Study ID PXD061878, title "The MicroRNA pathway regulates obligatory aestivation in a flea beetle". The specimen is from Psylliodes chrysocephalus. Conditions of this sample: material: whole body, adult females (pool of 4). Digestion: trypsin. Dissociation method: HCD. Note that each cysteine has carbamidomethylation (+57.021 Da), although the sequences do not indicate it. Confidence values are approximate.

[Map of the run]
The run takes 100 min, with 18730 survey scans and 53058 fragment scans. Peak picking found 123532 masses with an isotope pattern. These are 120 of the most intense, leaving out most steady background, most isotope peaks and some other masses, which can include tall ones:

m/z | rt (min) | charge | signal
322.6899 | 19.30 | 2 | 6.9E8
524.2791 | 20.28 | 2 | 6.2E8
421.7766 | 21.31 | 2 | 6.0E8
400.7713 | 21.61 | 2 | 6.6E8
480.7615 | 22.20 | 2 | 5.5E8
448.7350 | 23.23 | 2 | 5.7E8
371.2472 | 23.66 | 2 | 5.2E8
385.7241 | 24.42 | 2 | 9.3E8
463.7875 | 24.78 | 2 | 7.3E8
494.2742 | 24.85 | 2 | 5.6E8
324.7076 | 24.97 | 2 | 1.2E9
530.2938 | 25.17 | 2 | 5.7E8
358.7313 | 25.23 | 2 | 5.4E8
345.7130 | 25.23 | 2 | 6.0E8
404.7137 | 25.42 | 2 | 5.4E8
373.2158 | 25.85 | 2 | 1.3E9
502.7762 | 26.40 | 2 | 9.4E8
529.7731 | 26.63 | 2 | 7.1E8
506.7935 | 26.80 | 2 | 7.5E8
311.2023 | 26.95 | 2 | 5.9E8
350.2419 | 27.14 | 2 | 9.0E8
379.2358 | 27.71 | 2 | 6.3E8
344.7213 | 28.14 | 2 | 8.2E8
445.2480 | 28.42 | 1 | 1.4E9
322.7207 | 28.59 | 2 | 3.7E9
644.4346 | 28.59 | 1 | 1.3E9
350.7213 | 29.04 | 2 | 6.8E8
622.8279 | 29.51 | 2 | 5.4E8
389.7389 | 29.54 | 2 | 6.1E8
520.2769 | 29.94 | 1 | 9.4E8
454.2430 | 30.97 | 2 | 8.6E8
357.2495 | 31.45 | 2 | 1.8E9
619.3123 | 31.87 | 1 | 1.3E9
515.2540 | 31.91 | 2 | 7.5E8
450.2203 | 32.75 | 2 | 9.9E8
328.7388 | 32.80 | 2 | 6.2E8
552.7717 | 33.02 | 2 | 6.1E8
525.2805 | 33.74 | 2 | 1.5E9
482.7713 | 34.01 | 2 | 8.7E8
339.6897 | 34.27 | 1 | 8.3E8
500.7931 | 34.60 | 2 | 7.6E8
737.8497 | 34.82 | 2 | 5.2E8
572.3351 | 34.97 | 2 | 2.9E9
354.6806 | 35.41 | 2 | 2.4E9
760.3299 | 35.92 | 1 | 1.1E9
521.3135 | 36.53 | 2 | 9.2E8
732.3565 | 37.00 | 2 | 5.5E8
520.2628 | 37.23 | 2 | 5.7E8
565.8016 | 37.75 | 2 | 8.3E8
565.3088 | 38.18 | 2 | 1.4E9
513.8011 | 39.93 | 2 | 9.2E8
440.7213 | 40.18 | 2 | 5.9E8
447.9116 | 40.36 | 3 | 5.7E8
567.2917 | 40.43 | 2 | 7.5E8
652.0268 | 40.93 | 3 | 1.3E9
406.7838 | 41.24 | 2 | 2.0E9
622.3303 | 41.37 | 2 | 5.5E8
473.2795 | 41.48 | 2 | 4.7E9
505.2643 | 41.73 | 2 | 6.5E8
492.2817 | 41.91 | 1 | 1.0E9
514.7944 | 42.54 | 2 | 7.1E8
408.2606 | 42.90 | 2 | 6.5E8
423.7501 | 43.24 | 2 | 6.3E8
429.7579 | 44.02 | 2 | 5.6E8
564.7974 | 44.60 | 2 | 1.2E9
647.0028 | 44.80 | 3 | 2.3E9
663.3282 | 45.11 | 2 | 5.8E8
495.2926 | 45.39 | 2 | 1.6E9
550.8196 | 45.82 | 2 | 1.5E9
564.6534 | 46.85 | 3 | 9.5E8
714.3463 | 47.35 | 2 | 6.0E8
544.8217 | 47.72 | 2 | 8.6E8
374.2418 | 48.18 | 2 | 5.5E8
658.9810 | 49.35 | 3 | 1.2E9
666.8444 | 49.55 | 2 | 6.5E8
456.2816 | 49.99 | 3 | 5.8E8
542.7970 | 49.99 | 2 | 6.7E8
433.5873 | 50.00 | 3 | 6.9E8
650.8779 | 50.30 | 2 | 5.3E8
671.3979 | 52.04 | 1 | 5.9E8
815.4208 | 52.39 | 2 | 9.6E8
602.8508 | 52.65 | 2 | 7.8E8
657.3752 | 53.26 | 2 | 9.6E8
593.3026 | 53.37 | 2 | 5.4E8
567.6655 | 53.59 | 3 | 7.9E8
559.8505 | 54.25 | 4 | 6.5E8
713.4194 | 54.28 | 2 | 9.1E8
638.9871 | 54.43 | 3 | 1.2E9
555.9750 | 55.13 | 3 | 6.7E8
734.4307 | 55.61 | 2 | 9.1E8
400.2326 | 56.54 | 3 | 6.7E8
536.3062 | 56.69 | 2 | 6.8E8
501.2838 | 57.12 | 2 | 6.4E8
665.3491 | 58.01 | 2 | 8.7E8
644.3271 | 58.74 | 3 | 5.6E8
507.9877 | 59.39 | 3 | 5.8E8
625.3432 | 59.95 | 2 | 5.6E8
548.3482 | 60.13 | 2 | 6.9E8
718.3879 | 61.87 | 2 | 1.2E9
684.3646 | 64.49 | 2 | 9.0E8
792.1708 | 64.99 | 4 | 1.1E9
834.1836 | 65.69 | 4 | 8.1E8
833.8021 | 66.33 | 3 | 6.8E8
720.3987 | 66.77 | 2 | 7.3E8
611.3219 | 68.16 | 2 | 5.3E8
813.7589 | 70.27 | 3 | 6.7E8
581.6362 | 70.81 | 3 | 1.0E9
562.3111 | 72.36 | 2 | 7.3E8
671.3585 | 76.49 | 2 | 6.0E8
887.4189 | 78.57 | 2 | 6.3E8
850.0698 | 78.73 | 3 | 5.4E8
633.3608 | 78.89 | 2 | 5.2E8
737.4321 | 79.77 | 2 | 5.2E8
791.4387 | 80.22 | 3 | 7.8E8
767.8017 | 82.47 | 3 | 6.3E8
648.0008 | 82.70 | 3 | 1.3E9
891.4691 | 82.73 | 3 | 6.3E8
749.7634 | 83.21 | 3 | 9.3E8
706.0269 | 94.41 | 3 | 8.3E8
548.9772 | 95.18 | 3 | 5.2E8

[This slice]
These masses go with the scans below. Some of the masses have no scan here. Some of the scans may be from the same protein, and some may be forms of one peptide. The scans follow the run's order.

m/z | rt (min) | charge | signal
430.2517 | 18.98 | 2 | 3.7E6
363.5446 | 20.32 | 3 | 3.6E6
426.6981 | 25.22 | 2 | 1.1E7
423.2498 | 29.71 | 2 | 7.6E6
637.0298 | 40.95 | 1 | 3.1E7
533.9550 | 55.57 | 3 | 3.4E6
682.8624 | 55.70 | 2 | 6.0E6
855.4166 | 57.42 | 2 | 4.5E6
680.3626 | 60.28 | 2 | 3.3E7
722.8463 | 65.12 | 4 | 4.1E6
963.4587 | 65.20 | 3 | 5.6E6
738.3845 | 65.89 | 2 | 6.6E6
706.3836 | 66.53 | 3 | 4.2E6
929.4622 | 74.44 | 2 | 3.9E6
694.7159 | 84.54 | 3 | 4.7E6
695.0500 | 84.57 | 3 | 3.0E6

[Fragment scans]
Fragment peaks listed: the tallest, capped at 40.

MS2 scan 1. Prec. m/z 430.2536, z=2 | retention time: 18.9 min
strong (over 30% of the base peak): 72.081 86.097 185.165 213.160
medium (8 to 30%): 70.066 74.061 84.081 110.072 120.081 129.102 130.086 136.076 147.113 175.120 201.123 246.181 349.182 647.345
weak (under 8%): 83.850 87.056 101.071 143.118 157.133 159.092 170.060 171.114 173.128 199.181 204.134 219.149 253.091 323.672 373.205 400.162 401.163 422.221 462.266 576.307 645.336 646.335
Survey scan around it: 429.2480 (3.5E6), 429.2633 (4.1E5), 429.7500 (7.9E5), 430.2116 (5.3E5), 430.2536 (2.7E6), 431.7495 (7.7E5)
Best hit: VLANISSR
Probability correct: 98%
Next best: none found
Protein: RRM domain-containing protein (PSYICH_LOCUS3988, A0A9P0CMB6)
Fragment matches:
86.10 → Imm-L/I
185.17 → a2
72.08 → Imm-V
213.16 → b2
647.35 → y6
175.12 → y1
349.18 → y3
201.12 → int. IS
576.31 → y5
87.06 → Imm-N
173.13 → int. IS-CO
462.27 → y4

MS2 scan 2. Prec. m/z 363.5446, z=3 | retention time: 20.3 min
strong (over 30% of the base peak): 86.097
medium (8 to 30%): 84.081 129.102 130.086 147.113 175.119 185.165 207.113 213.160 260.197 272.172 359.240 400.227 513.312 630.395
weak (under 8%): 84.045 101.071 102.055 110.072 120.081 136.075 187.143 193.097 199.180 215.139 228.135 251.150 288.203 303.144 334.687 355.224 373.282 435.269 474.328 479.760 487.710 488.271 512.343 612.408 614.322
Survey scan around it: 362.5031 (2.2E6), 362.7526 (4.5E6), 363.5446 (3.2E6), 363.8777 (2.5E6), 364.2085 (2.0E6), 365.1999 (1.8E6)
Best hit: LKDEETLLK
Probability correct: 99%
Next best: none found
Protein: Obg-like ATPase 1 (PSYICH_LOCUS1625, A0A9P0G7E7)
Fragment matches:
86.10 → Imm-L/I
129.10 → y1-H2O
147.11 → y1
84.08 → Imm-K-NH3
260.20 → y2
130.09 → y1-NH3
102.06 → Imm-E
373.28 → y3
474.33 → y4
187.14 → y3++
84.05 → Imm-E-H2O
488.27 → y8++
479.76 → y8-NH3++

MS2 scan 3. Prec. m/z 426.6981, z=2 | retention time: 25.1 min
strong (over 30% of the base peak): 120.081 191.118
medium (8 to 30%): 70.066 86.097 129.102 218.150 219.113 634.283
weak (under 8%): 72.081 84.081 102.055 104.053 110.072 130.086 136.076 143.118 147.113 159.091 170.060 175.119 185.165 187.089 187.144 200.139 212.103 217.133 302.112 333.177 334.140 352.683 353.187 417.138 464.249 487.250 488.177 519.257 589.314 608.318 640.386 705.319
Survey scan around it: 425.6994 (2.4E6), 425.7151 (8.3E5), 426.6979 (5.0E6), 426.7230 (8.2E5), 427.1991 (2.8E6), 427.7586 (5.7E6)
Best hit: FADWDAK
Probability correct: 99%
Next best: none found
Protein: Obg-like ATPase 1 (PSYICH_LOCUS1625, A0A9P0G7E7)
Fragment matches:
120.08 → Imm-F
191.12 → a2
218.15 → y2
219.11 → b2
129.10 → y1-H2O
634.28 → y5
147.11 → y1
705.32 → y6
159.09 → Imm-W
84.08 → Imm-K-NH3
333.18 → y3
519.26 → y4
130.09 → y1-NH3
302.11 → int. DW
417.14 → int. DWD
200.14 → y2-H2O
334.14 → b3
488.18 → int. ADWD

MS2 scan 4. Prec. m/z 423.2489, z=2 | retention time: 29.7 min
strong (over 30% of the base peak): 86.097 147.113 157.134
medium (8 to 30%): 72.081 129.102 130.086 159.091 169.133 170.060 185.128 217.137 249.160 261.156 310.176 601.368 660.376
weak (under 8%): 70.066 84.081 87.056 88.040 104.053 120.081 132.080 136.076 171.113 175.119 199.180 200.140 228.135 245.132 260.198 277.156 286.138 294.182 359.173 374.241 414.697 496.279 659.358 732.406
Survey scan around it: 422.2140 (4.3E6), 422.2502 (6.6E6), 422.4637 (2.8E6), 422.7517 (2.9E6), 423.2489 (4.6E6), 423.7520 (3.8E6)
Best hit: IMNILNK
Probability correct: 99%
Next best: none found
Protein: RRM domain-containing protein (PSYICH_LOCUS3988, A0A9P0CMB6)
Fragment matches:
86.10 → Imm-L/I
147.11 → y1
217.14 → a2
129.10 → y1-H2O
261.16 → y2
130.09 → y1-NH3
601.37 → y5
374.24 → y3
84.08 → Imm-K-NH3
228.14 → int. NI
732.41 → y6
245.13 → b2
104.05 → Imm-M
359.17 → b3
200.14 → int. NI-CO
87.06 → Imm-N

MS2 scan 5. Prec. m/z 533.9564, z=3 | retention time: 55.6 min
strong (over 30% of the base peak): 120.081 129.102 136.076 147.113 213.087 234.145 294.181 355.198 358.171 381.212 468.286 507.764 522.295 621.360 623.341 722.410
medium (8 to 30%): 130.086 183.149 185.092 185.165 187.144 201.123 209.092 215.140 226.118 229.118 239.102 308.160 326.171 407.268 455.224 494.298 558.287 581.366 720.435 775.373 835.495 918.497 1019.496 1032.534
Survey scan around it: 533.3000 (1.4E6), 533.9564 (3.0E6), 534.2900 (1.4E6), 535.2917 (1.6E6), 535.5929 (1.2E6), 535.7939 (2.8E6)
Best hit: PGSIIIPFSGAFEHK
Probability correct: 80%
Next best: none found
Protein: Obg-like ATPase 1 (PSYICH_LOCUS1625, A0A9P0G7E7), if the peptide is right
Fragment matches:
120.08 → Imm-F
129.10 → y1-H2O
623.34 → y11++
147.11 → y1
468.29 → b5
355.20 → b4
775.37 → y7
130.09 → y1-NH3
581.37 → b6
1019.50 → y9

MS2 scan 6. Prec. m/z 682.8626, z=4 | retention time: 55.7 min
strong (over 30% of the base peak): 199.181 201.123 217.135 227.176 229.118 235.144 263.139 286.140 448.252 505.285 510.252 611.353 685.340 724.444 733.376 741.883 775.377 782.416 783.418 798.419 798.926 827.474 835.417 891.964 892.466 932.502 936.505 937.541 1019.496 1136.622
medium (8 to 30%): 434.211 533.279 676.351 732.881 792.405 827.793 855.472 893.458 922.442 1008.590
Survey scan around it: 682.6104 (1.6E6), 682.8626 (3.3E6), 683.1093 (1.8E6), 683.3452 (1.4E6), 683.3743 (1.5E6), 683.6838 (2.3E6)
Best hit: IKEWVDKNDPGSIIIPFSGAFEHK isolated at M+1
Probability correct: 90%
Next best: none found
Protein: Obg-like ATPase 1 (PSYICH_LOCUS1625, A0A9P0G7E7)
Fragment matches:
1019.50 → y9
741.88 → b13++
775.38 → y7
510.25 → y9++
798.93 → b14++ isotope
685.34 → b12++
798.42 → b14++
733.38 → b13-NH3++
922.44 → y8
732.88 → b13-H2O++

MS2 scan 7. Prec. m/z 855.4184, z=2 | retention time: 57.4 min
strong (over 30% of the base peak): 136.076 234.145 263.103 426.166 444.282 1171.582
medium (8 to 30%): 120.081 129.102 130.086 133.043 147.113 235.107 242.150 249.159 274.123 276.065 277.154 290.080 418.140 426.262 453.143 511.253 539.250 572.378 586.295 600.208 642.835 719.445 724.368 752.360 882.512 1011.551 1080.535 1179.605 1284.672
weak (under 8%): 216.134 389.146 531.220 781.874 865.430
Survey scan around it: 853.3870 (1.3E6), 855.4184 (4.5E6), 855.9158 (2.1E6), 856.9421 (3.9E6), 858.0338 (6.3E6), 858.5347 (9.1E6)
Best hit: FDYLCEYFKPLSK
Probability correct: 99%
Next best: none found
Protein: Obg-like ATPase 1 (PSYICH_LOCUS1625, A0A9P0G7E7)
Fragment matches:
136.08 → Imm-Y
444.28 → y4
426.17 → b3
1171.58 → y9
263.10 → b2
234.15 → y2
1011.55 → y8
120.08 → Imm-F
453.14 → int. CEY
882.51 → y7
572.38 → y5
724.37 → y11++
129.10 → y1-H2O
586.30 → y9++
719.45 → y6
1284.67 → y10
249.16 → int. YL-CO
290.08 → int. CE
642.84 → y10++
130.09 → y1-NH3
147.11 → y1
235.11 → a2
133.04 → Imm-C(cam)
539.25 → b4
511.25 → a4
600.21 → int. CEYF
274.12 → int. LC
277.15 → int. YL
216.13 → y2-H2O

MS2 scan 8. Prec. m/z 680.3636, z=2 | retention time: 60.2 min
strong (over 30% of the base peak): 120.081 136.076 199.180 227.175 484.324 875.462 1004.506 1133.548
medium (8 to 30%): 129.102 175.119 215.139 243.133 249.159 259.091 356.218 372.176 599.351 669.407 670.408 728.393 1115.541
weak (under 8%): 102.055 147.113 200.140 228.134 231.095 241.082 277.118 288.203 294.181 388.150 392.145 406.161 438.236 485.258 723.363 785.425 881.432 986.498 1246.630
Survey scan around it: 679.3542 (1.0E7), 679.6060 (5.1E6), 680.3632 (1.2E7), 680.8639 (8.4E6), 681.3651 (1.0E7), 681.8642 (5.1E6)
Best hit: LLEEFEDPVLR
Probability correct: 99%
Next best: none found
Protein: Obg-like ATPase 1 (PSYICH_LOCUS1625, A0A9P0G7E7)
Fragment matches:
199.18 → a2
484.32 → y4
227.18 → b2
1133.55 → y9
875.46 → y7
1004.51 → y8
120.08 → Imm-F
728.39 → y6
599.35 → y5
175.12 → y1
243.13 → int. LE
259.09 → int. EE
356.22 → b3
215.14 → int. LE-CO
1115.54 → y9-H2O
372.18 → int. LEE
288.20 → y2
277.12 → int. EF
241.08 → int. EE-H2O
231.10 → int. EE-CO
1246.63 → y10
986.50 → y8-H2O
388.15 → int. EEF-H2O
485.26 → b4
102.06 → Imm-E
392.15 → int. FED
438.24 → y7++
406.16 → int. EEF

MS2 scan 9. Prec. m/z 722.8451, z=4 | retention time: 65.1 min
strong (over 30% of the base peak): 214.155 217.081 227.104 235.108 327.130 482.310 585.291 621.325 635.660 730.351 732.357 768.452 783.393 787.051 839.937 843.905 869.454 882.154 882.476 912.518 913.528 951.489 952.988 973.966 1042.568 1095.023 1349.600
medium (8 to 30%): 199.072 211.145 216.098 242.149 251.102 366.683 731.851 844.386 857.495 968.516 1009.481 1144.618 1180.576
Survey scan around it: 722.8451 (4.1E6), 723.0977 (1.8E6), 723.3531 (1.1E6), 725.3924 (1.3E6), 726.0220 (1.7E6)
Best hit: GASEGQGLGNAFLSHISACDAIFHLCR
Probability correct: 90%
Next best: none found
Protein: Obg-like ATPase 1 (PSYICH_LOCUS1625, A0A9P0G7E7)
Fragment matches:
730.35 → y19+++
732.36 → y5
585.29 → y4
1095.02 → y19++
787.05 → y21+++
327.13 → b4-H2O
843.91 → y14++
973.97 → y16++
1349.60 → y11
1009.48 → y17++
731.85 → y12++
366.68 → y5++
216.10 → b3

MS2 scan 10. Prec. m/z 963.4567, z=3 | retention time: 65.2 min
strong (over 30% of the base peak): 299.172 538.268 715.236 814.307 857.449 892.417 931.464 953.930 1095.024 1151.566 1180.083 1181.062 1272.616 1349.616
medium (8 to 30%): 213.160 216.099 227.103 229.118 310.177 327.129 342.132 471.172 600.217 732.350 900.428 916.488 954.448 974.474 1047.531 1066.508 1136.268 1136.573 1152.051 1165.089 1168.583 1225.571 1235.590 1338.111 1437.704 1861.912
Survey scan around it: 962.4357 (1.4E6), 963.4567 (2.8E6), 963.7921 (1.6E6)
The same neutral mass as scan 9, at another charge and at about the same time. The peaks in common include that scan's b3, y5, y11 and y19++.
Best hit: GASEGQGLGNAFLSHISACDAIFHLCR
Probability correct: 90%
Next best: none found
Protein: Obg-like ATPase 1 (PSYICH_LOCUS1625, A0A9P0G7E7)
Fragment matches:
1180.08 → y21++
1095.02 → y19++
1272.62 → y23++
1349.62 → y11
1151.57 → y20++
299.17 → int. QGL
732.35 → y5
1066.51 → y18++
900.43 → y15++
1235.59 → y22-NH3++
327.13 → b4-H2O
216.10 → b3
916.49 → y7

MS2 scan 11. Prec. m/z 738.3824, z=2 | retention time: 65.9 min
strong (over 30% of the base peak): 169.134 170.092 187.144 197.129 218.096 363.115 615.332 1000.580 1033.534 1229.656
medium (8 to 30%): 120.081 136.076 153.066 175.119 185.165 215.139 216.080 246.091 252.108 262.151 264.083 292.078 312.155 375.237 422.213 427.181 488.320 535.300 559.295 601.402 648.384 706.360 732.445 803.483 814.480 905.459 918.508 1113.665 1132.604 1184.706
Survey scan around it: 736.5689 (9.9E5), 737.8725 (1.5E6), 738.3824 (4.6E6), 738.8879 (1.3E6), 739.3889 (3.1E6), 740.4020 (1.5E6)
Best hit: NMPVDDAMILISR isolated at M+1
Probability correct: 90%
Next best: none found
Protein: RRM domain-containing protein (PSYICH_LOCUS3988, A0A9P0CMB6)
Fragment matches:
1229.66 → y11
1033.53 → y9
169.13 → int. PV-CO
615.33 → y11++
218.10 → a2
197.13 → int. PV
803.48 → y7
1132.60 → y10
312.16 → int. PVD
918.51 → y8
246.09 → b2
488.32 → y4
732.45 → y6
601.40 → y5
427.18 → int. PVDD
262.15 → y2
175.12 → y1
375.24 → y3

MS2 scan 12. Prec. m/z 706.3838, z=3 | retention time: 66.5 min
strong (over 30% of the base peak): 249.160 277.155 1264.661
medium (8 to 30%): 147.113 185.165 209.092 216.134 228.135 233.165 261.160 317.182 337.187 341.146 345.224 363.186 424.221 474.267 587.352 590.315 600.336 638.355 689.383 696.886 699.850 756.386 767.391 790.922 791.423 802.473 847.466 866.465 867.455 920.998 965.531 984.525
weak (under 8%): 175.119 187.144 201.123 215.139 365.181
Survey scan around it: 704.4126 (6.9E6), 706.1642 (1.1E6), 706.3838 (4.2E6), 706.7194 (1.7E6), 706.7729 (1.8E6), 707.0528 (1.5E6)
Best hit: YLFLTSKPAMYLVNLSEK
Probability correct: 99%
Next best: none found
Protein: Obg-like ATPase 1 (PSYICH_LOCUS1625, A0A9P0G7E7)
Fragment matches:
249.16 → a2
1264.66 → y11
277.16 → b2
921.00 → y16++
233.17 → int. LF-CO
689.38 → y6
216.13 → int. SK
261.16 → int. LF
791.42 → y14++ isotope
590.32 → y5
847.47 → y15++
790.92 → y14++
147.11 → y1
424.22 → b3
802.47 → y7
965.53 → y8
363.19 → y3
317.18 → int. TSK
638.36 → b5
474.27 → y8-H2O++
696.89 → y12++
228.14 → int. NL
215.14 → int. LT
187.14 → int. LT-CO
201.12 → int. LS

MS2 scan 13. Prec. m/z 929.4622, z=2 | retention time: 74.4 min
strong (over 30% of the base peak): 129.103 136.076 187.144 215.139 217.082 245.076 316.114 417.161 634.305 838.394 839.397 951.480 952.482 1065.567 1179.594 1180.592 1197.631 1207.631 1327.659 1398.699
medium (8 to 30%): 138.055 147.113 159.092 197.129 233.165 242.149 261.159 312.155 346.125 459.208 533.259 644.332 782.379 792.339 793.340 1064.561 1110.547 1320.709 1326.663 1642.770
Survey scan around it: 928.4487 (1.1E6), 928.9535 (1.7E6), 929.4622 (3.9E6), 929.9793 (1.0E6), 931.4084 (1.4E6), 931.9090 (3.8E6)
Best hit: TLQLEYFFTAGPDEVK
Probability correct: 90%
Next best: none found
Protein: Obg-like ATPase 1 (PSYICH_LOCUS1625, A0A9P0G7E7)
Fragment matches:
215.14 → b2
187.14 → a2
129.10 → y1-H2O
136.08 → Imm-Y
147.11 → y1
197.13 → b2-H2O
644.33 → y6
1110.55 → y10

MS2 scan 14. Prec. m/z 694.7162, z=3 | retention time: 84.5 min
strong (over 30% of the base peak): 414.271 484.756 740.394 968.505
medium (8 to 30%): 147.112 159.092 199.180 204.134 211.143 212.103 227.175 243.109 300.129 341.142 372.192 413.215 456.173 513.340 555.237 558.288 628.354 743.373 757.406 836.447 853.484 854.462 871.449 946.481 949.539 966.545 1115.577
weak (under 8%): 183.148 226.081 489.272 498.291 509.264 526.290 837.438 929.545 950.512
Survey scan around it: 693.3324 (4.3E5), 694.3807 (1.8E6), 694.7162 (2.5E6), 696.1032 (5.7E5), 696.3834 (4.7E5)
Best hit: NQGLLVDLLFPNEDVPIGK isolated at M+1
Probability correct: 99%
Next best: none found
Protein: RRM domain-containing protein (PSYICH_LOCUS3988, A0A9P0CMB6)
Fragment matches:
414.27 → y4
484.76 → y9++
968.51 → y9
740.39 → b7
204.13 → y2
853.48 → b8
558.29 → y10++
456.17 → int. PNED
836.45 → b8-NH3
871.45 → y8
212.10 → int. PN
199.18 → int. LL-CO
243.11 → b2
1115.58 → y10
555.24 → int. PNEDV
513.34 → y5
227.18 → int. LL
413.22 → b4
300.13 → b3
757.41 → y7
147.11 → y1
949.54 → b9-NH3
966.55 → b9
211.14 → int. PI
950.51 → y9-H2O
509.26 → b5-NH3
183.15 → int. PI-CO
526.29 → b5
226.08 → b2-NH3
489.27 → int. DLLF

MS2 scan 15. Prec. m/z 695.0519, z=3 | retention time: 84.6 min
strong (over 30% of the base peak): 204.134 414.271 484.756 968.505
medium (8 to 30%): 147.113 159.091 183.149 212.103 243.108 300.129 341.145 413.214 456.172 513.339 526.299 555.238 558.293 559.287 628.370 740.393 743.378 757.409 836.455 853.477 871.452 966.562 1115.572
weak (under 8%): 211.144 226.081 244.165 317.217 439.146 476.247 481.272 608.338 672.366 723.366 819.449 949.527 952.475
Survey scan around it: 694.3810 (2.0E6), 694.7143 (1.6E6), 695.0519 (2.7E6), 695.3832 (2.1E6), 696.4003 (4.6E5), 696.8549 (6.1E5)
Best hit: NQGLLVDLLFPNEDVPIGK isolated at M+2
Probability correct: 99%
Next best: none found
Protein: RRM domain-containing protein (PSYICH_LOCUS3988, A0A9P0CMB6)
Fragment matches:
414.27 → y4
484.76 → y9++
968.51 → y9
204.13 → y2
740.39 → b7
212.10 → int. PN
456.17 → int. PNED
555.24 → int. PNEDV
853.48 → b8
836.46 → b8-NH3
243.11 → b2
871.45 → y8
558.29 → y10++
513.34 → y5
1115.57 → y10
413.21 → b4
526.30 → b5
341.15 → int. PNE
757.41 → y7
300.13 → b3
183.15 → int. PI-CO
966.56 → b9
628.37 → y6
147.11 → y1
211.14 → int. PI
476.25 → y9-NH3++
723.37 → b7-NH3
949.53 → b9-NH3
608.34 → b6-NH3
317.22 → y3
226.08 → b2-NH3

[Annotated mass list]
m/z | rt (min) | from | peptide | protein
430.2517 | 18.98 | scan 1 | VLANISSR | RRM domain-containing protein (A0A9P0CMB6)
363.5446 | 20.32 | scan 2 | LKDEETLLK | Obg-like ATPase 1 (A0A9P0G7E7)
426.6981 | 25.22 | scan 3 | FADWDAK | Obg-like ATPase 1 (A0A9P0G7E7)
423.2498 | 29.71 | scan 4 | IMNILNK | RRM domain-containing protein (A0A9P0CMB6)
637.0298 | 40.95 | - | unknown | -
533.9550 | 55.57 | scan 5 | PGSIIIPFSGAFEHK (uncertain) | Obg-like ATPase 1 (A0A9P0G7E7), if the peptide is right
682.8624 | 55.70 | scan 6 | IKEWVDKNDPGSIIIPFSGAFEHK isolated at M+1 | Obg-like ATPase 1 (A0A9P0G7E7)
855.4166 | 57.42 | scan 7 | FDYLCEYFKPLSK | Obg-like ATPase 1 (A0A9P0G7E7)
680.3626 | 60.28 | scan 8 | LLEEFEDPVLR | Obg-like ATPase 1 (A0A9P0G7E7)
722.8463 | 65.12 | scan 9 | GASEGQGLGNAFLSHISACDAIFHLCR | Obg-like ATPase 1 (A0A9P0G7E7)
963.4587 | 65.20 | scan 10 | GASEGQGLGNAFLSHISACDAIFHLCR | Obg-like ATPase 1 (A0A9P0G7E7)
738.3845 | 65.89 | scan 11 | NMPVDDAMILISR isolated at M+1 | RRM domain-containing protein (A0A9P0CMB6)
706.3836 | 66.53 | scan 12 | YLFLTSKPAMYLVNLSEK | Obg-like ATPase 1 (A0A9P0G7E7)
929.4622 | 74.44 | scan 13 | TLQLEYFFTAGPDEVK | Obg-like ATPase 1 (A0A9P0G7E7)
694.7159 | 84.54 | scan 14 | NQGLLVDLLFPNEDVPIGK isolated at M+1 | RRM domain-containing protein (A0A9P0CMB6)
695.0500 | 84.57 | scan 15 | NQGLLVDLLFPNEDVPIGK isolated at M+2 | RRM domain-containing protein (A0A9P0CMB6)

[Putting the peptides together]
- Scans 1, 4, 11, 14 and 15: 4 peptides of RRM domain-containing protein (PSYICH_LOCUS3988, A0A9P0CMB6). These scans cover residues 274-300, 332-344 and 430-436 of its 486 residues.
- Scans 2, 3, 6, 7, 8, 9, 10, 12 and 13: 8 peptides of Obg-like ATPase 1 (PSYICH_LOCUS1625, A0A9P0G7E7). These scans cover residues 70-82, 98-124, 153-161, 201-207, 215-232, 245-279 and 302-317 of its 398 residues. Scan 5 may belong here too.